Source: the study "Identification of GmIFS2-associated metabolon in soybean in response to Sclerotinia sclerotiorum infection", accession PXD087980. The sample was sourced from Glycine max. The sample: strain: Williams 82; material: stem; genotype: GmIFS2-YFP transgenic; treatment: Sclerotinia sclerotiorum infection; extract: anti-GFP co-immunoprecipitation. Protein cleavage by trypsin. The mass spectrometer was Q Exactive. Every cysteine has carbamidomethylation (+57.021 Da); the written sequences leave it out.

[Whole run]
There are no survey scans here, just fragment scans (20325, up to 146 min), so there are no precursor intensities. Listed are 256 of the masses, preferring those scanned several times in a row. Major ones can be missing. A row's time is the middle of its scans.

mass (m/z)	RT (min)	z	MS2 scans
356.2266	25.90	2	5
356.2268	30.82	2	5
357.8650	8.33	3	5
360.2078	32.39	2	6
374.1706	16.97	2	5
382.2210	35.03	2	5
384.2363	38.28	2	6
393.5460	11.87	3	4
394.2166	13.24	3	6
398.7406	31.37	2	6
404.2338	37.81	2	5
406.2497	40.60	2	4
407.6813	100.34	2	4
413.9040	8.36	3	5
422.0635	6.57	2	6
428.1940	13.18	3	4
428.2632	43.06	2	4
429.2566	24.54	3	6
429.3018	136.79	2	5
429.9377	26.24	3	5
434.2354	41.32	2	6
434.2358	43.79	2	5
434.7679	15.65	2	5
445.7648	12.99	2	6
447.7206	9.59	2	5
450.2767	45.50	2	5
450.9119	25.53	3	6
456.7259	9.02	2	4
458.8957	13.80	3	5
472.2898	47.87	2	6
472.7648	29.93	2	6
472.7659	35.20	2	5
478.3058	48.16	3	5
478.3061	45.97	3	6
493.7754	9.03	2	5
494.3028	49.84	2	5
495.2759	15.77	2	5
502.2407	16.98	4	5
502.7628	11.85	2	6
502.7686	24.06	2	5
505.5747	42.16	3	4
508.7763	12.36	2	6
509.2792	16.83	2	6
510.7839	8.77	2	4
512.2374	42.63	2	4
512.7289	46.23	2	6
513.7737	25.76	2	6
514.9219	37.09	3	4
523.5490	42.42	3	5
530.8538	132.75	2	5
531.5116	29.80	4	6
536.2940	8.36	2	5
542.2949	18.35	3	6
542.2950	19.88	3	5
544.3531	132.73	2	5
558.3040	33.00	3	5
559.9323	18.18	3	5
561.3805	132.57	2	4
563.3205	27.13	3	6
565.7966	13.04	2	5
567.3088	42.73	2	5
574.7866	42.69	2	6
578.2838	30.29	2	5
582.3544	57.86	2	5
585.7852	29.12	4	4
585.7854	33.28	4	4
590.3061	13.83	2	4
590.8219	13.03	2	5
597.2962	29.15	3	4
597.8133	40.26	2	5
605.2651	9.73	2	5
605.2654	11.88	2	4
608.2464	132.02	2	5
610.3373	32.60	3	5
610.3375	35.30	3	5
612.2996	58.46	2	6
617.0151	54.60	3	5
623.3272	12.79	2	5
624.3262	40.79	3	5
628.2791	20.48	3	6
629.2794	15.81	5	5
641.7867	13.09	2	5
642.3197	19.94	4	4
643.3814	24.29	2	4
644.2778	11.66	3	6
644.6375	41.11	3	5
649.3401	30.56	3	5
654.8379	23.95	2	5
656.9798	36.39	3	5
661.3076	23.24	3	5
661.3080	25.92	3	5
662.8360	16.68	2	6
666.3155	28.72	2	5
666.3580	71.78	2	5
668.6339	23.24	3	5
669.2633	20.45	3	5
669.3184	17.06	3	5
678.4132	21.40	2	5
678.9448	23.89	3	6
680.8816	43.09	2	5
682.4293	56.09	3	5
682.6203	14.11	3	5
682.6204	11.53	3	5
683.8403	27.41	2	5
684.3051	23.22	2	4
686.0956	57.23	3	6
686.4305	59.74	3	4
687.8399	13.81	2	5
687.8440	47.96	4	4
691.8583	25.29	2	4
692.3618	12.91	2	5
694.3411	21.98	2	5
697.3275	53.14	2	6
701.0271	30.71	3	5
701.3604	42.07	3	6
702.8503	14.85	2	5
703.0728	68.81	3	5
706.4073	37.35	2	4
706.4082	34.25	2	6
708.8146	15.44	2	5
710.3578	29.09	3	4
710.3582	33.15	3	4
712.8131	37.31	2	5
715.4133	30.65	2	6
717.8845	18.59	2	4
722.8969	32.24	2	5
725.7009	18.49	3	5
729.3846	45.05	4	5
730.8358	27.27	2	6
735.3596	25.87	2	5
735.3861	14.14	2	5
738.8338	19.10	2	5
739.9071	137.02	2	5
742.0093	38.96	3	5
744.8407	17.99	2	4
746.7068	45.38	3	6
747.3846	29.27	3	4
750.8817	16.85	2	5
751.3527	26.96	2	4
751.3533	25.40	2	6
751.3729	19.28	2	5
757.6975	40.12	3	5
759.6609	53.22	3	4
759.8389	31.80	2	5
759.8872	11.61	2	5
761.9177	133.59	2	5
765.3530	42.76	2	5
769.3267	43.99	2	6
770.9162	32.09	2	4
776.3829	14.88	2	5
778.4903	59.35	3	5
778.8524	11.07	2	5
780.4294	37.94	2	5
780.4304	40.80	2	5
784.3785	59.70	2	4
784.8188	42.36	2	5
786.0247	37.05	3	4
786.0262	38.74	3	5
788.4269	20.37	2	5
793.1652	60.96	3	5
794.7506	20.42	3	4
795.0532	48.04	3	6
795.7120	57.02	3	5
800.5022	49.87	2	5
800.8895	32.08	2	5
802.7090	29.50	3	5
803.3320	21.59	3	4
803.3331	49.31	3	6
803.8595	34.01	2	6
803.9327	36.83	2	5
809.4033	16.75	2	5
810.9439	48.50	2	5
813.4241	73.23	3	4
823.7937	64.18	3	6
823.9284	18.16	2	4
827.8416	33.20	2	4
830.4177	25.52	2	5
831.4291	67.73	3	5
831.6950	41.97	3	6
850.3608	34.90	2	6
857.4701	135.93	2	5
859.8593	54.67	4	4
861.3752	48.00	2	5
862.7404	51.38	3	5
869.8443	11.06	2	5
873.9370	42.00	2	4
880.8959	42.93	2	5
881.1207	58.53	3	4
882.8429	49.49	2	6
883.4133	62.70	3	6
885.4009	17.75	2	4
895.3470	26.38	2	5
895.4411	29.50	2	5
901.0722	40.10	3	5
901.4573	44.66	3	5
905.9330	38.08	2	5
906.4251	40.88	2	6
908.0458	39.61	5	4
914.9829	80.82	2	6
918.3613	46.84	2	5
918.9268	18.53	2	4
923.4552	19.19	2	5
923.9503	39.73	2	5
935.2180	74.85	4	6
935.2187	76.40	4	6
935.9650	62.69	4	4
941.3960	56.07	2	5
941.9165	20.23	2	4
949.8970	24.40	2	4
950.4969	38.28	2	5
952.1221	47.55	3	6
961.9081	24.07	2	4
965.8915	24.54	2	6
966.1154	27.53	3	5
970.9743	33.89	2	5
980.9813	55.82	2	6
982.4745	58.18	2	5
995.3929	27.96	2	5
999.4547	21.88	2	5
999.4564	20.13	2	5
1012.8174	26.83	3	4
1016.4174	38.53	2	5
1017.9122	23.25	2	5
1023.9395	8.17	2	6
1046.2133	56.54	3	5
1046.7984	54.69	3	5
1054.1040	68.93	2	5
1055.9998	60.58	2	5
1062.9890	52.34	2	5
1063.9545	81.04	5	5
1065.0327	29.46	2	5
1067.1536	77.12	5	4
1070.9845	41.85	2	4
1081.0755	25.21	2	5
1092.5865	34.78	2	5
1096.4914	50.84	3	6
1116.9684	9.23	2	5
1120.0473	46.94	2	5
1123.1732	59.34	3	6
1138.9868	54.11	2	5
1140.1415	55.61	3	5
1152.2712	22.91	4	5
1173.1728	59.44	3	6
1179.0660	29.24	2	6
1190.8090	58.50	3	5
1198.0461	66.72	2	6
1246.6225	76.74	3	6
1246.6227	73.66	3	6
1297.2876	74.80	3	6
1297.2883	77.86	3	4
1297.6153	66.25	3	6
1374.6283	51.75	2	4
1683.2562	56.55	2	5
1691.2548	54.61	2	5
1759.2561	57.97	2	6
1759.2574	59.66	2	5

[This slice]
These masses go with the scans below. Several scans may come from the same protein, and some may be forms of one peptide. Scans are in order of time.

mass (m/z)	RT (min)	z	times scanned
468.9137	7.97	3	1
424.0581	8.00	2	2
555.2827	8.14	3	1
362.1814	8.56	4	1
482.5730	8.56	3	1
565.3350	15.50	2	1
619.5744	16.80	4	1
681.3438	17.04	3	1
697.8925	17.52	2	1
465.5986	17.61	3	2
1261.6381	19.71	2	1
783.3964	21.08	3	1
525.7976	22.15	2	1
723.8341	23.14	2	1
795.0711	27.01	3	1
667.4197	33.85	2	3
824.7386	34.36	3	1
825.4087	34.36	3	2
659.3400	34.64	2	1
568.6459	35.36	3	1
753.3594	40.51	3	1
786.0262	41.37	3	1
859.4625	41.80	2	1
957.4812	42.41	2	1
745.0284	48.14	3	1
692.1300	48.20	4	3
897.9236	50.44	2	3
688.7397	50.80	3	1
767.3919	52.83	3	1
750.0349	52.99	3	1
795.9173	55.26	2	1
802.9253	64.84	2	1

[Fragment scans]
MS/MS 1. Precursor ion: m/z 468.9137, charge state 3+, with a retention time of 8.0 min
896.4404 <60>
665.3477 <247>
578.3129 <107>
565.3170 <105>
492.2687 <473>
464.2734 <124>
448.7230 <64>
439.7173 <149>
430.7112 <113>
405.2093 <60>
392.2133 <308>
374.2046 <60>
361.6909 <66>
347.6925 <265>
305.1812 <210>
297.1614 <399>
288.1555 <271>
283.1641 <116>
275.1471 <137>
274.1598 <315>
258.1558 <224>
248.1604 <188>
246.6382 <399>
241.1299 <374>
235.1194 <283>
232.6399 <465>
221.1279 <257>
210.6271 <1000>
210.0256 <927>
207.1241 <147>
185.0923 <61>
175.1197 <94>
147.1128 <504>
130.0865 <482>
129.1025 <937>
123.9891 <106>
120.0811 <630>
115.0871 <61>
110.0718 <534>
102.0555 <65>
Annotated peaks: 110.0718: Imm-H, 120.0811: Imm-F, 129.1025: y1-H2O, 130.0865: y1-NH3, 147.1128: y1, 207.1241: internal PH-CO, 235.1194: internal PH, 241.1299: b2-NH3, 246.6382: b4^2, 248.1604: y2, 258.1558: b2, 288.1555: y3-NH3, 297.1614: b5^2, 305.1812: y3, 361.6909: b6-H2O^2, 374.2046: y4-H2O, 392.2133: y4, 405.2093: b7-H2O^2, 448.7230: b8-H2O^2, 464.2734: a4, 492.2687: b4, 578.3129: y6, 665.3477: y7, 896.4404: b8-H2O
Suggested sequence: TRPHTFSSVSGTK
Estimated confidence: 99%

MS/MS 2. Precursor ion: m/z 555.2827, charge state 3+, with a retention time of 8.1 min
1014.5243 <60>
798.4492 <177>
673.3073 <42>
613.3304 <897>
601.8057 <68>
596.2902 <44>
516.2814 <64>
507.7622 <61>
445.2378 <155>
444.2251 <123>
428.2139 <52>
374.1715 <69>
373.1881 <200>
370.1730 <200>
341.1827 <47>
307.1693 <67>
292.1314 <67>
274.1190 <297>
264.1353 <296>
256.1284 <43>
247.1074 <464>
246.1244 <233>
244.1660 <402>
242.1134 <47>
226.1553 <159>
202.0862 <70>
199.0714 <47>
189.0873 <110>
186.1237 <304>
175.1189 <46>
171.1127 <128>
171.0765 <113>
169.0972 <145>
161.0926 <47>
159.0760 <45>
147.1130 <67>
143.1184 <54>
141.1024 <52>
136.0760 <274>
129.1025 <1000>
Annotated peaks: 129.1025: y1-H2O, 136.0760: Imm-Y, 141.1024: internal PA-CO, 143.1184: internal VA-CO, 147.1130: y1, 159.0760: internal AS, 161.0926: internal ST-CO, 169.0972: internal PA, 171.0765: internal ST-H2O, 171.1127: internal VA, 186.1237: internal GK, 189.0873: internal ST, 226.1553: y2-H2O, 244.1660: y2, 256.1284: internal PAS, 264.1353: a2, 274.1190: b2-H2O, 292.1314: b2, 307.1693: y6^2, 341.1827: y3-NH3, 370.1730: internal PASN, 373.1881: b3-H2O, 374.1715: b3-NH3, 428.2139: y4-NH3, 444.2251: b4-H2O, 445.2378: y4, 507.7622: y10^2, 516.2814: y5, 601.8057: y12^2, 613.3304: y6, 798.4492: y8, 1014.5243: y10
Suggested sequence: QYVASTSEGKPASNPK
Estimated confidence: 99%

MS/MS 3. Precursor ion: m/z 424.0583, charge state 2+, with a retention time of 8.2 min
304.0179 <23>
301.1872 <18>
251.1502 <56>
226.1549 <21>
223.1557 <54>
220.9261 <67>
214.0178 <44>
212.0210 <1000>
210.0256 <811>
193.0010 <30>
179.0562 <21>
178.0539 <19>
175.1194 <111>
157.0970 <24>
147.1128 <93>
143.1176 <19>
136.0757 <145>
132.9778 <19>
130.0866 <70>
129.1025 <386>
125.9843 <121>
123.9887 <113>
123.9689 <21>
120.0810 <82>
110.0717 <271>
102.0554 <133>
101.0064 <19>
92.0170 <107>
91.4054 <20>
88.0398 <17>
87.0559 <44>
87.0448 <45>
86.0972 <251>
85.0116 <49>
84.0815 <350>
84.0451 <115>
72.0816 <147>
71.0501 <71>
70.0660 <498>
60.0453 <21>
Annotated peaks: nothing assigned
Suggested sequence: unknown

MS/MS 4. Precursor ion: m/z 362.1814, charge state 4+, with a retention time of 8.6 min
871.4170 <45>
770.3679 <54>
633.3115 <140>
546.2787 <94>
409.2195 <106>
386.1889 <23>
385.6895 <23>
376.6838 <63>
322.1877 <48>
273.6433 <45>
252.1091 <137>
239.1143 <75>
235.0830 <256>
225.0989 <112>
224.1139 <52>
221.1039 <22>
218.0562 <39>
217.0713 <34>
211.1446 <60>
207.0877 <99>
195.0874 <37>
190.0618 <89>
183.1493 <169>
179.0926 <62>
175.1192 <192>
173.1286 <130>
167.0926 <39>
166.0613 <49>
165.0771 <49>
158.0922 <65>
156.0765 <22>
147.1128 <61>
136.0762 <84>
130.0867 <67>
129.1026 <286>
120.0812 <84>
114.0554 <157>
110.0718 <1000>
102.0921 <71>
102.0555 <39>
Annotated peaks: 110.0718: Imm-H, 114.0554: b1, 120.0812: Imm-F, 158.0922: y1-NH3, 175.1192: y1, 183.1493: internal PL-CO, 207.0877: internal HS-H2O, 211.1446: internal PL, 221.1039: internal TH-H2O, 224.1139: internal NH-CO, 225.0989: internal HS, 239.1143: internal TH, 252.1091: internal NH, 273.6433: y4^2, 322.1877: y2, 376.6838: y6-H2O^2, 385.6895: y6^2, 386.1889: y6^2 isotope, 409.2195: y3, 546.2787: y4, 633.3115: y5, 770.3679: y6, 871.4170: y7
Suggested sequence: [+42.0106]-ANHPLTHSHSFR
Estimated confidence: 99%

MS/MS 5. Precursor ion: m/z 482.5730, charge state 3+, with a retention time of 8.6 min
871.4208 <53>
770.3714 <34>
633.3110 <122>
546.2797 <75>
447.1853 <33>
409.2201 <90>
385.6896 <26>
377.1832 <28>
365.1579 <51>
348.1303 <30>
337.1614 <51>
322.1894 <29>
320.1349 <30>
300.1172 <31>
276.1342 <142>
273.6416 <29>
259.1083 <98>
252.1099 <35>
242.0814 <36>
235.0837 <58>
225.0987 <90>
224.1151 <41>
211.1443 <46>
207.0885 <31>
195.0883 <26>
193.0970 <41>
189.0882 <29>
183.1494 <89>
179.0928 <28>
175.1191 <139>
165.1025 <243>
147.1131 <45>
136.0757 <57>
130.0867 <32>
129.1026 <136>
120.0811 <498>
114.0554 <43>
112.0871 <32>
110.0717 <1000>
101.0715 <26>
The same neutral mass as scan 4, at another charge and at about the same time. The peaks in common include scan 4's y2, y3, y4, y4^2, y5, y6, y6^2 and y7.
Annotated peaks: 110.0717: Imm-H, 112.0871: Imm-R-NH3, 114.0554: b1, 120.0811: Imm-F, 175.1191: y1, 183.1494: internal PL-CO, 207.0885: internal HS-H2O, 211.1443: internal PL, 224.1151: internal NH-CO, 225.0987: internal HS, 252.1099: internal NH, 273.6416: y4^2, 322.1894: y2, 337.1614: a3, 348.1303: b3-NH3, 365.1579: b3, 385.6896: y6^2, 409.2201: y3, 546.2797: y4, 633.3110: y5, 770.3714: y6, 871.4208: y7
Suggested sequence: [+42.0106]-ANHPLTHSHSFR
Estimated confidence: 99%

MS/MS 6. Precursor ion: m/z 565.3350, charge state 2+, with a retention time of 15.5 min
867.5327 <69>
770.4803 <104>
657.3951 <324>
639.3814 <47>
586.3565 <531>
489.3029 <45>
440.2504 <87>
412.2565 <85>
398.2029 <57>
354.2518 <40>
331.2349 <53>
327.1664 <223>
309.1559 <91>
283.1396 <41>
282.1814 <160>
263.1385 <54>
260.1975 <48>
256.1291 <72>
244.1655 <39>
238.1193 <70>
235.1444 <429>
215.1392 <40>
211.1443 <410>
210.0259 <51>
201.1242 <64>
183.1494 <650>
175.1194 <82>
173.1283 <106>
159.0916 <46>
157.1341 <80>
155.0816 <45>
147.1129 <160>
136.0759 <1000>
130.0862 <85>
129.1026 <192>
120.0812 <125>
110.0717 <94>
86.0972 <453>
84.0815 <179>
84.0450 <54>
Annotated peaks: 84.0815: Imm-K-NH3, 86.0972: Imm-L/I, 129.1026: y1-H2O, 130.0862: y1-NH3, 136.0759: Imm-Y, 147.1129: y1, 155.0816: internal PG, 183.1494: internal PL-CO, 211.1443: internal PL, 235.1444: a2, 238.1193: internal PGT-H2O, 256.1291: internal PGT, 260.1975: y2, 263.1385: b2, 282.1814: internal PLA, 327.1664: internal APGT, 331.2349: y3, 440.2504: internal PGTAL, 489.3029: y5, 586.3565: y6, 639.3814: y7-H2O, 657.3951: y7, 770.4803: y8, 867.5327: y9
Suggested sequence: VYPLAPGTALK
Estimated confidence: 99%

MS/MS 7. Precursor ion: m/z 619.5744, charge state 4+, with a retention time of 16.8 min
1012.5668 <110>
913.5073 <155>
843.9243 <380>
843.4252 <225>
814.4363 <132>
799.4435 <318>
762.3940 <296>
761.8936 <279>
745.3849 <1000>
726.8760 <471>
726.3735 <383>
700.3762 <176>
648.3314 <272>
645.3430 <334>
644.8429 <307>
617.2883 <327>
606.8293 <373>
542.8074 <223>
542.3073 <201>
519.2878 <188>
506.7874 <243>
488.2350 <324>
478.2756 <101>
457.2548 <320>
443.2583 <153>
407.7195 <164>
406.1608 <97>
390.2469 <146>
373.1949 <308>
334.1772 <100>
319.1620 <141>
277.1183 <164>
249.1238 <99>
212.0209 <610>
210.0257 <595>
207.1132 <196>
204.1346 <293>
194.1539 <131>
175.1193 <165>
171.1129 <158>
Annotated peaks: 171.1129: b2, 373.1949: y6^2, 390.2469: y3, 406.1608: internal EFE, 407.7195: b7^2, 457.2548: b8^2, 506.7874: b9^2, 519.2878: y4, 542.3073: b10^2, 542.8074: b10^2 isotope, 606.8293: b11^2, 648.3314: y5, 745.3849: y6, 814.4363: b7, 913.5073: b8, 1012.5668: b9
Suggested sequence: GILQHHQVVAEFEEIPEESRK
Estimated confidence: 99%

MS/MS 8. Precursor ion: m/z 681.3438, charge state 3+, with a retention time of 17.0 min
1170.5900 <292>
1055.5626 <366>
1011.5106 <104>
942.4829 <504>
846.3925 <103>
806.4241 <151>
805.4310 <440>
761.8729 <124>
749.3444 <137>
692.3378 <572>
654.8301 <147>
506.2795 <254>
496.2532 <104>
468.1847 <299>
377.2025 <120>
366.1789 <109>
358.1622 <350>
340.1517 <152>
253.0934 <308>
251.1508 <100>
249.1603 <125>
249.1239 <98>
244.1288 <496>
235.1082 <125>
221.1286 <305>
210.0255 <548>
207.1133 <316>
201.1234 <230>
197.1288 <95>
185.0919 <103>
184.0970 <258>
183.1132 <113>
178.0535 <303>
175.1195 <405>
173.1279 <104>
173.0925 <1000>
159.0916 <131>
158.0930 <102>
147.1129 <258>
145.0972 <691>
Annotated peaks: 145.0972: a2, 158.0930: y1-NH3, 173.0925: b2, 173.1279: internal IS-CO, 175.1195: y1, 183.1132: internal IS-H2O, 201.1234: internal IS, 207.1133: internal AY-CO, 235.1082: internal AY, 244.1288: b3, 251.1508: internal LH, 253.0934: internal HD, 366.1789: internal HDL, 468.1847: internal SQHD, 506.2795: y4, 692.3378: y6, 761.8729: y13^2, 805.4310: y7, 942.4829: y8, 1055.5626: y9, 1170.5900: y10
Suggested sequence: TAAYISQHDLHIGEMTVR
Estimated confidence: 99%

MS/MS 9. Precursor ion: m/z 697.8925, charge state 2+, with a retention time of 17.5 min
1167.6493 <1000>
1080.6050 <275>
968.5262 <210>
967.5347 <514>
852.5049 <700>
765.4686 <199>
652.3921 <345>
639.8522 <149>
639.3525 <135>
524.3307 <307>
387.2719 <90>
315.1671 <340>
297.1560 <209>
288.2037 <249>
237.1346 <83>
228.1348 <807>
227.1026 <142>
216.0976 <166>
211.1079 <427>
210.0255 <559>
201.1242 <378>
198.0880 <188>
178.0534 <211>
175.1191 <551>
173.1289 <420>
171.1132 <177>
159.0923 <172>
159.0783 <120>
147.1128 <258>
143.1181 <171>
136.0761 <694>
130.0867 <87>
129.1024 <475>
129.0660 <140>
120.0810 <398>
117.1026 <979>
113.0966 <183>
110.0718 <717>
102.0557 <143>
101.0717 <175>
Annotated peaks: 101.0717: Imm-Q, 110.0718: Imm-H, 173.1289: internal SL-CO, 175.1191: y1, 198.0880: internal QS-H2O, 201.1242: internal SL, 211.1079: b2-NH3, 216.0976: internal QS, 228.1348: b2, 237.1346: internal HV, 288.2037: y2, 297.1560: b3-H2O, 315.1671: b3, 387.2719: y3, 524.3307: y4, 639.3525: y11-H2O^2, 639.8522: y11-H2O^2 isotope, 652.3921: y5, 765.4686: y6, 852.5049: y7, 967.5347: y8, 1167.6493: y10
Suggested sequence: VQSLDSLQHVLR
Estimated confidence: 99%

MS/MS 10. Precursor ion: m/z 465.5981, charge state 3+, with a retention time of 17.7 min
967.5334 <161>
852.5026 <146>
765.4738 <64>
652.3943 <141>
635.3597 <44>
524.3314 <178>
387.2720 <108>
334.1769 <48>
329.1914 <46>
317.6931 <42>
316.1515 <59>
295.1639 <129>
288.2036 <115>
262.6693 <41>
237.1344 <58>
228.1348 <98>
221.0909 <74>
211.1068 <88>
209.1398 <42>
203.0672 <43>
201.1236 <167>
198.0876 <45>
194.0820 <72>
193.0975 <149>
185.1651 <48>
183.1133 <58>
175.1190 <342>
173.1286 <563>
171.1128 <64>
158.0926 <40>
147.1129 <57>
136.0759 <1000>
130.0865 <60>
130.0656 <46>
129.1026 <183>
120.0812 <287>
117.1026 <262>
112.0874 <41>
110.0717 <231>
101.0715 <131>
The same neutral mass as scan 9, in a different charge state and at about the same time. Recurring here: scan 9's y1, y2, y3, y4, y5, y6, y7 and y8.
Annotated peaks: 101.0715: Imm-Q, 110.0717: Imm-H, 112.0874: Imm-R-NH3, 158.0926: y1-NH3, 175.1190: y1, 211.1068: b2-NH3, 228.1348: b2, 262.6693: y4^2, 288.2036: y2, 316.1515: internal SLD, 387.2720: y3, 524.3314: y4, 635.3597: y5-NH3, 652.3943: y5, 765.4738: y6, 852.5026: y7, 967.5334: y8
Suggested sequence: VQSLDSLQHVLR
Estimated confidence: 99%

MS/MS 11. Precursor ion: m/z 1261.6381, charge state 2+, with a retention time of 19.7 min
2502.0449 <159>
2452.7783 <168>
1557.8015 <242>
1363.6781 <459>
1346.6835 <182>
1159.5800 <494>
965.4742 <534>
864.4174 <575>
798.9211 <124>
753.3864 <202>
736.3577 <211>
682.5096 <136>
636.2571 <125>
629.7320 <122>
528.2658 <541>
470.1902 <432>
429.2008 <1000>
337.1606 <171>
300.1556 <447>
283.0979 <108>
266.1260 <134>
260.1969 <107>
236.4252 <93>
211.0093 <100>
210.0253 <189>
Annotated peaks: 260.1969: y2, 266.1260: internal HQ, 300.1556: b3, 337.1606: internal AHQ, 429.2008: b4, 470.1902: internal PENE, 528.2658: b5, 736.3577: b7, 864.4174: b8, 965.4742: b9, 1159.5800: y10, 1346.6835: b13-NH3, 1363.6781: b13, 1557.8015: y14
Suggested sequence: [+42.0106]-ASVEVAHQTPTTVPENETTEVIK
Estimated confidence: 90%

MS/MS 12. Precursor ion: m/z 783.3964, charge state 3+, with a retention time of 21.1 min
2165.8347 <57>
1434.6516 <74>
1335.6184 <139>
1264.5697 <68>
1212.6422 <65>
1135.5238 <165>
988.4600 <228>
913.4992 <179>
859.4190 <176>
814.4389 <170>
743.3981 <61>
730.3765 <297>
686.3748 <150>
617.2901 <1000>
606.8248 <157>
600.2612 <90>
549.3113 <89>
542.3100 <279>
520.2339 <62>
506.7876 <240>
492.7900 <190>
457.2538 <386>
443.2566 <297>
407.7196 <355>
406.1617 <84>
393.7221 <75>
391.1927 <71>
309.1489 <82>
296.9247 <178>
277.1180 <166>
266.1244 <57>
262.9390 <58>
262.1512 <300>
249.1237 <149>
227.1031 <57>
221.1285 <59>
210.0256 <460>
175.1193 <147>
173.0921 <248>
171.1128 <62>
Annotated peaks: 171.1128: b2, 175.1193: y1, 227.1031: internal PE, 249.1237: internal EF-CO, 262.1512: y2, 266.1244: internal QH, 277.1180: internal EF, 309.1489: y5^2, 391.1927: y3, 406.1617: internal EFE, 407.7196: b7^2, 457.2538: b8^2, 506.7876: b9^2, 520.2339: y4, 542.3100: b10^2, 549.3113: b5, 600.2612: y5-NH3, 606.8248: b11^2, 617.2901: y5, 686.3748: b6, 730.3765: y6, 814.4389: b7, 859.4190: y7, 913.4992: b8, 988.4600: y8, 1135.5238: y9, 1212.6422: b11, 1264.5697: y10, 1335.6184: y11
Suggested sequence: GILQHHQVVAEFEEIPEESR selected as M+1
Estimated confidence: 99%

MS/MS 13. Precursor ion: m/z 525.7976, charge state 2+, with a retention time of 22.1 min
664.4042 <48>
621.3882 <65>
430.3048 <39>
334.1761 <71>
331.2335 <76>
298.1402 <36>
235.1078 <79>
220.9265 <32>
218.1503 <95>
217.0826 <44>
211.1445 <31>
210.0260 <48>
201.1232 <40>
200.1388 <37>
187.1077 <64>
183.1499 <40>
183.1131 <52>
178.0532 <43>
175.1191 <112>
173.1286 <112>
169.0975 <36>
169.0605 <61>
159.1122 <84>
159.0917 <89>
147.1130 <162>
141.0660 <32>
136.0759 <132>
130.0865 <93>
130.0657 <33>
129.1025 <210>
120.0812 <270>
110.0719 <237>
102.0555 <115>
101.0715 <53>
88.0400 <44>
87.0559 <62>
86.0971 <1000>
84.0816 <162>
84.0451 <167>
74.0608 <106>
Annotated peaks: 84.0451: Imm-E-H2O, 84.0816: Imm-K-NH3, 86.0971: Imm-L/I, 102.0555: a1, 120.0812: Imm-F, 129.1025: y1-H2O, 130.0865: y1-NH3, 147.1130: y1, 169.0605: b2-H2O, 200.1388: y2-H2O, 201.1232: y2-NH3, 218.1503: y2, 235.1078: internal SF, 331.2335: y3, 334.1761: internal SFV, 430.3048: y4, 664.4042: y6
Suggested sequence: EGSLSFVLAK
Estimated confidence: 90%

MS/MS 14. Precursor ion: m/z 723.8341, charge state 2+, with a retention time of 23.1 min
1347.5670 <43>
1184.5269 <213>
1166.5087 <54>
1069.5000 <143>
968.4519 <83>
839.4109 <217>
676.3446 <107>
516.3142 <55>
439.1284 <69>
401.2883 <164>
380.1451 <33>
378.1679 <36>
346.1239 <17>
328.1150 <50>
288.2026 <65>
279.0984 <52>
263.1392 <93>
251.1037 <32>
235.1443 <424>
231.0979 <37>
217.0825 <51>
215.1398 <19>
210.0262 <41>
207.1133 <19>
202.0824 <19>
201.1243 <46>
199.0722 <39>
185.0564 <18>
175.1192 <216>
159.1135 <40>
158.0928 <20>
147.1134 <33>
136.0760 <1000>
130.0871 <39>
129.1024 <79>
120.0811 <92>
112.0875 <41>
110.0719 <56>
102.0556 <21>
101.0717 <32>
Annotated peaks: 102.0556: Imm-E, 112.0875: Imm-R-NH3, 136.0760: Imm-Y, 158.0928: y1-NH3, 175.1192: y1, 199.0722: internal DT-H2O, 217.0825: internal DT, 231.0979: internal TE, 235.1443: a2, 251.1037: internal YD-CO, 263.1392: b2, 279.0984: internal YD, 288.2026: y2, 328.1150: internal DTE-H2O, 346.1239: internal DTE, 378.1679: b3, 380.1451: internal YDT, 401.2883: y3, 439.1284: internal YCD, 516.3142: y4, 676.3446: y5, 839.4109: y6, 968.4519: y7, 1069.5000: y8, 1166.5087: y9-H2O, 1184.5269: y9
Suggested sequence: VYDTEYCDILR
Estimated confidence: 99%

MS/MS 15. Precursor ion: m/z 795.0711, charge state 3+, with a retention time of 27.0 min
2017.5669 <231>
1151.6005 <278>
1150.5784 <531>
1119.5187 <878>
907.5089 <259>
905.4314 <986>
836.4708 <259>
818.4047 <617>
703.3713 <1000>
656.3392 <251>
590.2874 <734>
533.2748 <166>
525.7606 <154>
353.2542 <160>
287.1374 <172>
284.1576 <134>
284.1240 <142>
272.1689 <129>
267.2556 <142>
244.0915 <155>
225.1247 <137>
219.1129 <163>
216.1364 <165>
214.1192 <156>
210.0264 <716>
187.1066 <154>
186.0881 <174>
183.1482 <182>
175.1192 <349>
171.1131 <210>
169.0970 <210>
Annotated peaks: 169.0970: internal VS-H2O, 171.1131: b2, 175.1192: y1, 186.0881: internal AN, 187.1066: internal VS, 244.0915: internal NE, 287.1374: y2-NH3, 533.2748: y4, 590.2874: y5, 703.3713: y6, 818.4047: y7, 836.4708: b9, 905.4314: y8, 907.5089: b10, 1119.5187: y10, 1150.5784: b12
Suggested sequence: GLLTASHGVANEIDVSDLGTQER selected as M+1
Estimated confidence: 99%

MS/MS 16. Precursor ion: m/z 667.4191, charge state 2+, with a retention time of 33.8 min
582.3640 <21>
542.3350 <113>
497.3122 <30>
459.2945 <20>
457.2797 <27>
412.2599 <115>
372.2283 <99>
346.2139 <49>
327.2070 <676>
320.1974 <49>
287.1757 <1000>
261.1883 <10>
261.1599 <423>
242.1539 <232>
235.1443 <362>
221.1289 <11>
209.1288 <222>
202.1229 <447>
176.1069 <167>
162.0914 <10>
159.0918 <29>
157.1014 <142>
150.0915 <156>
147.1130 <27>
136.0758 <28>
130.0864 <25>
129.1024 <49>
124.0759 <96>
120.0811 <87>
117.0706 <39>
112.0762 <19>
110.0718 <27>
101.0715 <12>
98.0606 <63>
Annotated peaks: nothing assigned
Suggested sequence: unassigned

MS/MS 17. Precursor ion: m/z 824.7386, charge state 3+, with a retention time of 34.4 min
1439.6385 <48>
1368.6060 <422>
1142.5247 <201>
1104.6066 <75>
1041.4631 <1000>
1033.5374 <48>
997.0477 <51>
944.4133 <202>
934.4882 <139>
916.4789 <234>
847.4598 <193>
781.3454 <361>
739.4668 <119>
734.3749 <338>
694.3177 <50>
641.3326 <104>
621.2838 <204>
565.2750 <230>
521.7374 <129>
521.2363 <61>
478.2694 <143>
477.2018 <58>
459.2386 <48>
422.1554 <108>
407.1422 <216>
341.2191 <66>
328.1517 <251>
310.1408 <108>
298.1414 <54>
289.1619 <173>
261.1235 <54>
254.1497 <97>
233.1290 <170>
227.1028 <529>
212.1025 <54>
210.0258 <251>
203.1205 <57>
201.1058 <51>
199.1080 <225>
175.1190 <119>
Annotated peaks: 175.1190: y1, 199.1080: internal TP, 227.1028: internal PE, 233.1290: internal PY-CO, 261.1235: internal PY, 289.1619: y2, 298.1414: internal APE, 310.1408: internal PET-H2O, 328.1517: internal PET, 422.1554: internal EEY, 459.2386: b8-NH3^2, 477.2018: internal PYSE, 521.2363: y8^2, 565.2750: y4, 621.2838: b5, 694.3177: y5, 734.3749: b6, 781.3454: y6, 847.4598: b7, 916.4789: b8-H2O, 934.4882: b8, 944.4133: y7, 1033.5374: b9, 1041.4631: y8, 1104.6066: b10, 1142.5247: y9, 1368.6060: y11, 1439.6385: y12
Suggested sequence: KAEEYLISVAPETPYSEFENR
Estimated confidence: 99%

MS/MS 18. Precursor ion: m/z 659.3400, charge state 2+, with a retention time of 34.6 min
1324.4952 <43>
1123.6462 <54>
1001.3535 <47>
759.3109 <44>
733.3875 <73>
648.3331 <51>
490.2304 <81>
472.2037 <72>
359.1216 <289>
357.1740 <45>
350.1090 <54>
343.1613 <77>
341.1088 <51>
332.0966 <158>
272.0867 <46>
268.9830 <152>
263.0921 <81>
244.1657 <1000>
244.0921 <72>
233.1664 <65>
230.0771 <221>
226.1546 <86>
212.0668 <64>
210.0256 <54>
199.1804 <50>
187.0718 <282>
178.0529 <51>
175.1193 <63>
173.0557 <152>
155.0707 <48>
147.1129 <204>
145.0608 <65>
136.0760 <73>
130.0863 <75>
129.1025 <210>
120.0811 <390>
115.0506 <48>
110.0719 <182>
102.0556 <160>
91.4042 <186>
Annotated peaks: 102.0556: Imm-E, 115.0506: internal GG, 120.0811: Imm-F, 129.1025: y1-H2O, 130.0863: y1-NH3, 145.0608: a2, 147.1129: y1, 173.0557: b2, 187.0718: internal GE, 212.0668: b3-H2O, 226.1546: y2-H2O, 230.0771: b3, 244.0921: internal GGE, 244.1657: y2, 341.1088: b4-H2O, 343.1613: internal GGID, 357.1740: internal GGEL, 359.1216: b4, 472.2037: b5, 733.3875: y7
Suggested sequence: DGGELIFGGIDPK
Estimated confidence: 99%

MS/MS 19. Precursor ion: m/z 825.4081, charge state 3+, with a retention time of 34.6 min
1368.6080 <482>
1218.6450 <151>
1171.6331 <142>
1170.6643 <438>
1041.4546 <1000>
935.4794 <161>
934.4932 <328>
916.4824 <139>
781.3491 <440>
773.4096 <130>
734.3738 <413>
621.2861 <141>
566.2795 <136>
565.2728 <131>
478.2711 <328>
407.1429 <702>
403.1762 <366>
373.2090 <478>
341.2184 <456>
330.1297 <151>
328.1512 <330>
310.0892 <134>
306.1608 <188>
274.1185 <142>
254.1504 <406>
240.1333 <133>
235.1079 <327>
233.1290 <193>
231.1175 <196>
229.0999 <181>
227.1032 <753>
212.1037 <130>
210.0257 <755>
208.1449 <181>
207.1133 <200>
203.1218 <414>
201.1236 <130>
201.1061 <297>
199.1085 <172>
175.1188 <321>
Annotated peaks: 175.1188: y1, 328.1512: internal PET, 330.1297: internal AEE, 565.2728: y4, 566.2795: y4 isotope, 621.2861: b5, 734.3738: b6, 781.3491: y6, 916.4824: b8-H2O, 934.4932: b8, 1041.4546: y8, 1368.6080: y11
Suggested sequence: KAEEYLISVAPETPYSEFENR selected as M+2
Estimated confidence: 90%

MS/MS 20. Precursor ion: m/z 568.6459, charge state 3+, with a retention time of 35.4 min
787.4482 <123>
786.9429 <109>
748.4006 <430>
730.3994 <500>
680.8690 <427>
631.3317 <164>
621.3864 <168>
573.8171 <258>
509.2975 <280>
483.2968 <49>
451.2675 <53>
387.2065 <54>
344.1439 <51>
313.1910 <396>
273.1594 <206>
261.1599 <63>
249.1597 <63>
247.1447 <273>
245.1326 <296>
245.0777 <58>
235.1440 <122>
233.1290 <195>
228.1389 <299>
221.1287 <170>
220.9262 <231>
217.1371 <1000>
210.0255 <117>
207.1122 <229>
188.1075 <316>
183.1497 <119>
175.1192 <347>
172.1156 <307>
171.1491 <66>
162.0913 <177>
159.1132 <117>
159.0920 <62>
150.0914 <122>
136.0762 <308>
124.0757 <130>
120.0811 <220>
Annotated peaks: 136.0762: Imm-Y, 175.1192: y1, 217.1371: a2, 245.0777: internal DE, 245.1326: b2, 344.1439: internal VDE, 451.2675: y3, 509.2975: y8^2, 573.8171: y9^2, 631.3317: y10^2, 680.8690: y11^2, 730.3994: y12^2, 748.4006: y6, 786.9429: y13^2, 787.4482: y13^2 isotope
Suggested sequence: MLVVDELRPAEYLR
Estimated confidence: 99%

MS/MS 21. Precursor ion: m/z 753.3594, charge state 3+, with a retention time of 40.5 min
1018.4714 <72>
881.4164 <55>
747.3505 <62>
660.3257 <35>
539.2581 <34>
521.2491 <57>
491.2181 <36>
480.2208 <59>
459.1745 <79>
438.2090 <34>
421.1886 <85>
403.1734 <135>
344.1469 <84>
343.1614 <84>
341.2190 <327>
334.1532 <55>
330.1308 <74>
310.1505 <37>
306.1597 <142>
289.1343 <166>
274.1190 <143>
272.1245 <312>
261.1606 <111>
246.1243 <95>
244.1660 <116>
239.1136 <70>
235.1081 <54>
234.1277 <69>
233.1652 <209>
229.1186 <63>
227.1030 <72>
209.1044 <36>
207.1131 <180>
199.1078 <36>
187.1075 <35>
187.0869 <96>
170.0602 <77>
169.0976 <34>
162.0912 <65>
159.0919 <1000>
Annotated peaks: nothing assigned
Suggested sequence: no peptide assigned

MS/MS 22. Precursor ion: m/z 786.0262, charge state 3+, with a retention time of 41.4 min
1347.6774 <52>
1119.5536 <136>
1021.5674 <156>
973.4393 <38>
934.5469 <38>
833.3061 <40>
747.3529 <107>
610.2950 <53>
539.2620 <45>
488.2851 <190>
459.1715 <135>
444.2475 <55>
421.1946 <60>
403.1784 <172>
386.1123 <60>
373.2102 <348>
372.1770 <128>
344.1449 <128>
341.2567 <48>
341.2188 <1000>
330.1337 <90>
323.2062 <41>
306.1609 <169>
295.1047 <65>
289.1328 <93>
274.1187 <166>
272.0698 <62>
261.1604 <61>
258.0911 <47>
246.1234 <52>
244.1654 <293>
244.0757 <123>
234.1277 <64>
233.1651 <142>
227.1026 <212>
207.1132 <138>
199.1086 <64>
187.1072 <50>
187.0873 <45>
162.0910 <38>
Annotated peaks: nothing assigned
Suggested sequence: no confident match

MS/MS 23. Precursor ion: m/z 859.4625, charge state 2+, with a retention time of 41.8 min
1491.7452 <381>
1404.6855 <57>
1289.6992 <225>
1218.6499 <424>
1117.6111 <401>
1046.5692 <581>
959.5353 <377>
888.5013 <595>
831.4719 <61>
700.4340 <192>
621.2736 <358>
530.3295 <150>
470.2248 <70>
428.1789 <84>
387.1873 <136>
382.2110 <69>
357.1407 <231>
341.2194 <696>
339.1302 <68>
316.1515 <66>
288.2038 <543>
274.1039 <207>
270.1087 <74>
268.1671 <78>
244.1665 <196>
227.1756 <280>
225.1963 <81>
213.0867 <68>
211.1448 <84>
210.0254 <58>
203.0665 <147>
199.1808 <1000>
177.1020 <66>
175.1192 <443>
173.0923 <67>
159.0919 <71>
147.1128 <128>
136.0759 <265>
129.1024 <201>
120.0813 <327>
Annotated peaks: 173.0923: internal AT, 175.1192: y1, 199.1808: a2, 203.0665: internal SD, 227.1756: b2, 274.1039: internal SDA, 288.2038: y2, 316.1515: internal ISD, 387.1873: internal ISDA, 530.3295: y4, 700.4340: y6, 831.4719: y7, 888.5013: y8, 959.5353: y9, 1046.5692: y10, 1117.6111: y11, 1218.6499: y12, 1289.6992: y13, 1491.7452: y15
Suggested sequence: LISDATASAGMGLIELR
Estimated confidence: 99%

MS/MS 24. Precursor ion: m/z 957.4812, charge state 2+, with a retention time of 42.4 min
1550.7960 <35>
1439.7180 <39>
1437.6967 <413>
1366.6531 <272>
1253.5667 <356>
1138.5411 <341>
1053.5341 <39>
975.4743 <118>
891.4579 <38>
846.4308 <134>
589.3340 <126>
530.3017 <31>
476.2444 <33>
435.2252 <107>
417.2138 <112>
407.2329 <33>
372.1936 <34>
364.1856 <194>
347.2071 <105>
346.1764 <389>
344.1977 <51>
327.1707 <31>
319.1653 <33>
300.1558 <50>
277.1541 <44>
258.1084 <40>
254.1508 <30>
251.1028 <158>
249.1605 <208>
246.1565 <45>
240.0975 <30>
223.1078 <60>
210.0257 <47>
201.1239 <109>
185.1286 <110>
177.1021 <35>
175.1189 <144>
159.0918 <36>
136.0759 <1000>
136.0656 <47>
Annotated peaks: 136.0759: Imm-Y, 175.1189: y1, 185.1286: internal IA, 201.1239: b2, 223.1078: internal SY-CO, 240.0975: internal EQ-H2O, 246.1565: y2, 249.1605: internal YI-CO, 251.1028: internal SY, 258.1084: internal EQ, 277.1541: internal YI, 300.1558: internal ALD, 346.1764: b3-H2O, 347.2071: y3, 364.1856: b3, 435.2252: internal SYIA, 476.2444: y4, 530.3017: b5-H2O, 589.3340: y5, 846.4308: y7, 975.4743: y8, 1138.5411: y9, 1253.5667: y10, 1366.6531: y11, 1437.6967: y12, 1550.7960: y13
Suggested sequence: LSYIALDYEQELETAR
Estimated confidence: 99%

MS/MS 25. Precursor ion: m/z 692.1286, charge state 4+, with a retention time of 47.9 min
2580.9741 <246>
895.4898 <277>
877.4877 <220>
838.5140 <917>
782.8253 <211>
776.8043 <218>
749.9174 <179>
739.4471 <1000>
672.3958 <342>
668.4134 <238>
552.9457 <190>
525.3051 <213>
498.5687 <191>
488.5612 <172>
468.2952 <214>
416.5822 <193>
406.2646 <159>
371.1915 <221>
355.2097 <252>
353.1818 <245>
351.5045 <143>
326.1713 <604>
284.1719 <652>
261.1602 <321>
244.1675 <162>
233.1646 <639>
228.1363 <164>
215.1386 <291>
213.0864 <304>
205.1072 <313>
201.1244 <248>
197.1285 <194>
Annotated peaks: 201.1244: internal SL, 213.0864: internal PD, 215.1386: a2, 228.1363: internal NI, 284.1719: y2, 326.1713: internal PDL, 353.1818: b3-H2O, 355.2097: y3, 371.1915: b3, 468.2952: y4, 668.4134: y6, 739.4471: y7, 838.5140: y8, 877.4877: b8-H2O, 895.4898: b8
Suggested sequence: ELQAKPDLIVGNYSDGNIVASLLAHK
Estimated confidence: 90%

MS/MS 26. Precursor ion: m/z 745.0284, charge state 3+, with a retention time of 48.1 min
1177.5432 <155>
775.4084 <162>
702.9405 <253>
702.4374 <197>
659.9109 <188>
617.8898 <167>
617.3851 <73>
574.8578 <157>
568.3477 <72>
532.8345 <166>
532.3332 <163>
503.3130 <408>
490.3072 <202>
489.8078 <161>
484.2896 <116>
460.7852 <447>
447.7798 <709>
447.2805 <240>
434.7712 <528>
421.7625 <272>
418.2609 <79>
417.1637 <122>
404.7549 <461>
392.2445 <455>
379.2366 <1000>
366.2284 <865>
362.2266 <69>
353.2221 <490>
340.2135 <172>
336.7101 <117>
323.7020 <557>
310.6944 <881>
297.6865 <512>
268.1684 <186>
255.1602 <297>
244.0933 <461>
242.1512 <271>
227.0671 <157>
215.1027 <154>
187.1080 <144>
Annotated peaks: 227.0671: b2-NH3, 244.0933: b2, 484.2896: y4, 775.4084: y7, 1177.5432: y11
Suggested sequence: DQASDVDVLLTDADGSFHSIK
Estimated confidence: 60%

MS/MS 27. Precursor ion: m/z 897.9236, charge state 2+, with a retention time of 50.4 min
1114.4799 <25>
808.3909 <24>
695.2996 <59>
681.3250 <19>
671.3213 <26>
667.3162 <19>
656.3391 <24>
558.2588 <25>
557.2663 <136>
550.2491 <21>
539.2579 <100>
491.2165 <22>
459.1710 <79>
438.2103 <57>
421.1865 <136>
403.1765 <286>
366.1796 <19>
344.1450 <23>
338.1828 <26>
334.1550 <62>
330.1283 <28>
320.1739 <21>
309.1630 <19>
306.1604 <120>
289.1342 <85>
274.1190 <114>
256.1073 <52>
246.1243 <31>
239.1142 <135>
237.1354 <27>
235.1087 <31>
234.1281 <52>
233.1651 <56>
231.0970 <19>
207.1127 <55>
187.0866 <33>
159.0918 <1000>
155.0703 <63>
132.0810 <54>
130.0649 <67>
Annotated peaks: 159.0918: Imm-W, 207.1127: a2, 231.0970: y2-NH3, 235.1087: b2, 237.1354: internal VH, 239.1142: internal HT, 246.1243: internal SW-CO, 256.1073: internal SW-H2O, 274.1190: internal SW, 306.1604: internal WF-CO, 320.1739: internal VHT-H2O, 330.1283: internal DDV, 334.1550: internal WF, 338.1828: internal VHT, 344.1450: internal IDD, 366.1796: internal EVH, 403.1765: b3-H2O, 421.1865: b3, 438.2103: internal HTAQ, 459.1710: internal DDVE, 491.2165: internal FIDD, 539.2579: y5-H2O, 550.2491: b4-H2O, 557.2663: y5, 656.3391: y6, 1114.4799: y10
Suggested sequence: FSWFIDDVEVHTAQT
Estimated confidence: 80%

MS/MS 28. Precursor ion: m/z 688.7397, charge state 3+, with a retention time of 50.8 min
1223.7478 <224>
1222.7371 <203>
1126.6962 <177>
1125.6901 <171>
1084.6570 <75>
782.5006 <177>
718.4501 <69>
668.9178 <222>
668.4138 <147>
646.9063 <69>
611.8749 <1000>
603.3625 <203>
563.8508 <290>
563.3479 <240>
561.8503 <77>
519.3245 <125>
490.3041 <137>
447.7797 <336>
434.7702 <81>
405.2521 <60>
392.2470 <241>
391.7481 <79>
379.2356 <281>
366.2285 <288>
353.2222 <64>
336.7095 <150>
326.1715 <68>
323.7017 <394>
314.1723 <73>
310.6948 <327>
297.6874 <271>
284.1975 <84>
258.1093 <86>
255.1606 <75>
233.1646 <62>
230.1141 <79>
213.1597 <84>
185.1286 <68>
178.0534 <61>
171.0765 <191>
Annotated peaks: 171.0765: b2-H2O, 284.1975: internal AIV, 314.1723: internal EAI, 391.7481: y7^2, 563.3479: y10^2, 563.8508: y10^2 isotope, 603.3625: y11-NH3^2, 611.8749: y11^2, 668.4138: y12^2, 668.9178: y12^2 isotope, 782.5006: y7, 1125.6901: y10, 1126.6962: y10 isotope, 1222.7371: y11, 1223.7478: y11 isotope
Suggested sequence: STQEAIVLPPFVALAVRPR
Estimated confidence: 60%

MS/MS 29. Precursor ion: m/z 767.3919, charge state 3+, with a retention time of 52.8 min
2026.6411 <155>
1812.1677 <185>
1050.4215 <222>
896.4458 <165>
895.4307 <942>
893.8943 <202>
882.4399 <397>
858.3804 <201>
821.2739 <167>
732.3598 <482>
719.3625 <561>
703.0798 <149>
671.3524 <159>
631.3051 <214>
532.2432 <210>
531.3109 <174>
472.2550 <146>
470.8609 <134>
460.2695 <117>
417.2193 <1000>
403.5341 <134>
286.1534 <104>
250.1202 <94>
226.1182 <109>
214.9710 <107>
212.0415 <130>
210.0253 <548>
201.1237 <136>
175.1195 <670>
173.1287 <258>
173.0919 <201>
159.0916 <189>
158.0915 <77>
Annotated peaks: 158.0915: y1-NH3, 173.0919: b2, 173.1287: internal SL-CO, 175.1195: y1, 201.1237: internal SL, 286.1534: y2-NH3, 417.2193: y4, 472.2550: b5-H2O, 532.2432: y5, 631.3051: y6, 671.3524: b8-H2O, 732.3598: y7, 895.4307: y8
Suggested sequence: TAFGLGAAATAVSSSLYTVDGGQR
Estimated confidence: 90%

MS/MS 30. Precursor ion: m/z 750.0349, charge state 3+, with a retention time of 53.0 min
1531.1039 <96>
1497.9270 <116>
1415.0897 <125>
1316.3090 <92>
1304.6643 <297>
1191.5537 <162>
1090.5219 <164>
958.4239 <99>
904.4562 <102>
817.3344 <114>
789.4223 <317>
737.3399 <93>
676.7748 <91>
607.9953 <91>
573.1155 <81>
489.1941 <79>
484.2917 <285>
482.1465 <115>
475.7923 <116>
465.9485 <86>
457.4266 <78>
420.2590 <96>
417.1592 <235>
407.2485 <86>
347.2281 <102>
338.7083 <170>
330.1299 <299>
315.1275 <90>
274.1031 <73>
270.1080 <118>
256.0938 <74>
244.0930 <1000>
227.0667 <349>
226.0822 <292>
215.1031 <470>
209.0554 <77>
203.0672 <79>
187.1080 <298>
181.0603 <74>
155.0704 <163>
Annotated peaks: 187.1080: internal DV-CO, 203.0672: internal SD, 215.1031: internal DV, 226.0822: b2-H2O, 227.0667: b2-NH3, 244.0930: b2, 256.0938: internal ASD-H2O, 274.1031: internal ASD, 315.1275: b3, 330.1299: internal DVD, 347.2281: y3, 417.1592: internal SDVD, 484.2917: y4, 789.4223: y7, 904.4562: y8, 1090.5219: y10, 1191.5537: y11, 1304.6643: y12
Suggested sequence: DQASDVDVLLTDADGTFHSIK selected as M+1
Estimated confidence: 90%

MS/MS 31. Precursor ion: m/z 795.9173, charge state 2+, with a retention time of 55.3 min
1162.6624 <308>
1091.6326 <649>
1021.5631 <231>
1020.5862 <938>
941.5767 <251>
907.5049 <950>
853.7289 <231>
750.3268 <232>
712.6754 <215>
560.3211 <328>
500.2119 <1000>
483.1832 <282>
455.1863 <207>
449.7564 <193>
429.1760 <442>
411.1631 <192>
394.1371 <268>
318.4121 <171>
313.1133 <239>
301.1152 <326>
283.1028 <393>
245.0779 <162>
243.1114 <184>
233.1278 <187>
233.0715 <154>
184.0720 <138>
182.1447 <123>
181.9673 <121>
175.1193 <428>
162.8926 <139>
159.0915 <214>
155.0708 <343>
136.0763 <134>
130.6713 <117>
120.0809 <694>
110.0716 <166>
Annotated peaks: 120.0809: Imm-F, 175.1193: y1, 243.1114: internal NQ, 283.1028: b3-H2O, 301.1152: b3, 411.1631: b4-H2O, 429.1760: b4, 483.1832: b5-NH3, 500.2119: b5, 560.3211: y5, 907.5049: y8, 1020.5862: y9, 1091.6326: y10, 1162.6624: y11
Suggested sequence: [+42.0106]-GSNQAAISFLTNVAR
Estimated confidence: 99%

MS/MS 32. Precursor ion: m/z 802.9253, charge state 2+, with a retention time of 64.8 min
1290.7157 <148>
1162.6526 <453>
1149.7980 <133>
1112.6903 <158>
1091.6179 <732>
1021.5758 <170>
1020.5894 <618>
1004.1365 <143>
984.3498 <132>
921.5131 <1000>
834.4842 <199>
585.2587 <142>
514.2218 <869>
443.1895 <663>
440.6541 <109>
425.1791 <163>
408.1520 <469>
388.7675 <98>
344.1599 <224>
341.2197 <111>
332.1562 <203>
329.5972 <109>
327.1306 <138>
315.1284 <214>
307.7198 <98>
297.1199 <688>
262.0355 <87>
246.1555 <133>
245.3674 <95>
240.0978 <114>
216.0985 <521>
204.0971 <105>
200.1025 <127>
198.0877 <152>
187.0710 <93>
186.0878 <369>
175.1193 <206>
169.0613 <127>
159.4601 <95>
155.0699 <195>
Annotated peaks: 169.0613: b2-H2O, 175.1193: y1, 187.0710: b2, 198.0877: internal SQ-H2O, 200.1025: internal QA, 216.0985: internal SQ, 246.1555: y2, 297.1199: b3-H2O, 315.1284: b3, 425.1791: b4-H2O, 443.1895: b4, 514.2218: b5, 585.2587: b6, 834.4842: y7, 921.5131: y8, 1020.5894: y9, 1091.6179: y10, 1162.6526: y11, 1290.7157: y12
Suggested sequence: [+42.0106]-GSQQAAVSFLTNLAR
Estimated confidence: 99%

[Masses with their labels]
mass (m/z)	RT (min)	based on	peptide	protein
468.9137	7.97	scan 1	TRPHTFSSVSGTK	Prohibitin (I1KW20)
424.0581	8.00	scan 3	unassigned	-
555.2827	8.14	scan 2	QYVASTSEGKPASNPK	Acyl-CoA dehydrogenase IBR3 (I1L0W9)
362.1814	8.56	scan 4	[+42.0106]-ANHPLTHSHSFR	Sucrose synthase (I1L1U2)
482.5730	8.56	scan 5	[+42.0106]-ANHPLTHSHSFR	Sucrose synthase (I1L1U2)
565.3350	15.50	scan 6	VYPLAPGTALK	-
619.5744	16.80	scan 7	GILQHHQVVAEFEEIPEESRK	Sucrose synthase (I1L1U2)
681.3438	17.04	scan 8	TAAYISQHDLHIGEMTVR	ABC transporter domain-containing protein (I1M5P5)
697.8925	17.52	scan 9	VQSLDSLQHVLR	Sucrose synthase (I1L1U2)
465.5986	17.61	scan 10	VQSLDSLQHVLR	Sucrose synthase (I1L1U2)
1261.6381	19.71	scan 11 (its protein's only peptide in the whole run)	[+42.0106]-ASVEVAHQTPTTVPENETTEVIK	Uncharacterized protein (C6TAU4) (rests on one peptide)
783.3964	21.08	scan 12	GILQHHQVVAEFEEIPEESR selected as M+1	Sucrose synthase (I1L1U2)
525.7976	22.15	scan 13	EGSLSFVLAK	Aspartic proteinase (I1LAZ3)
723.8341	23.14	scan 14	VYDTEYCDILR	Sucrose synthase (I1L1U2)
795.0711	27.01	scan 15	GLLTASHGVANEIDVSDLGTQER selected as M+1	ABC transporter domain-containing protein (I1M5P5)
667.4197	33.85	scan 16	unassigned	-
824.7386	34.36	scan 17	KAEEYLISVAPETPYSEFENR	Sucrose synthase (I1L1U2)
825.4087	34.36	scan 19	KAEEYLISVAPETPYSEFENR selected as M+2	Sucrose synthase (I1L1U2)
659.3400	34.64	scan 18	DGGELIFGGIDPK	Aspartic proteinase (I1LAZ3)
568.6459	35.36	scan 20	MLVVDELRPAEYLR	Sucrose synthase (I1L1U2)
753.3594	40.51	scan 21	unassigned	-
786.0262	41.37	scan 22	unassigned	-
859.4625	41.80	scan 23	LISDATASAGMGLIELR	Prohibitin (I1KW20)
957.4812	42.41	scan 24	LSYIALDYEQELETAR	a variant or close relative of Actin (I1K4W1)
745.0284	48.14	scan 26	DQASDVDVLLTDADGSFHSIK (uncertain)	a variant or close relative of Dolichyl-diphosphooligosaccharide--protein glycosyltransferase subunit 2 (K7MYQ2), if the peptide is right
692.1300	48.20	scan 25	ELQAKPDLIVGNYSDGNIVASLLAHK	Sucrose synthase (I1L1U2)
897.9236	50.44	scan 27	FSWFIDDVEVHTAQT (uncertain)	-
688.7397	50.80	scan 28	STQEAIVLPPFVALAVRPR (uncertain)	Sucrose synthase (I1L1U2), if the peptide is right
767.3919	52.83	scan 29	TAFGLGAAATAVSSSLYTVDGGQR	a variant or close relative of Prohibitin (I1KW20)
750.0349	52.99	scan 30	DQASDVDVLLTDADGTFHSIK selected as M+1	Dolichyl-diphosphooligosaccharide--protein glycosyltransferase subunit 2 (K7MYQ2)
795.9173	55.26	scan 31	[+42.0106]-GSNQAAISFLTNVAR	a variant or close relative of Prohibitin (I1KW20)
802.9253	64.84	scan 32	[+42.0106]-GSQQAAVSFLTNLAR	Prohibitin (I1KW20)

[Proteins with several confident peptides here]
- Scans 1, 23, 29, 31 and 32: 5 peptides of Prohibitin (LOC100791896, I1KW20) or of its close relatives.
- Scans 4, 5, 7, 9, 10, 12, 14, 17, 19, 20 and 25: 8 peptides of Sucrose synthase (LOC100806761, I1L1U2). These scans cover residues 2-13, 40-60, 104-117, 198-230, 354-364 and 401-426 of its 810 residues. Scan 28 may belong here too.
- Scans 8 and 15: 2 peptides of ABC transporter domain-containing protein (LOC100777295, I1M5P5). These scans cover residues 58-80 and 226-243 of its 1426 residues.
- Scans 13 and 18: 2 peptides of Aspartic proteinase (LOC100776327, I1LAZ3). These scans cover residues 180-189 and 236-248 of its 516 residues.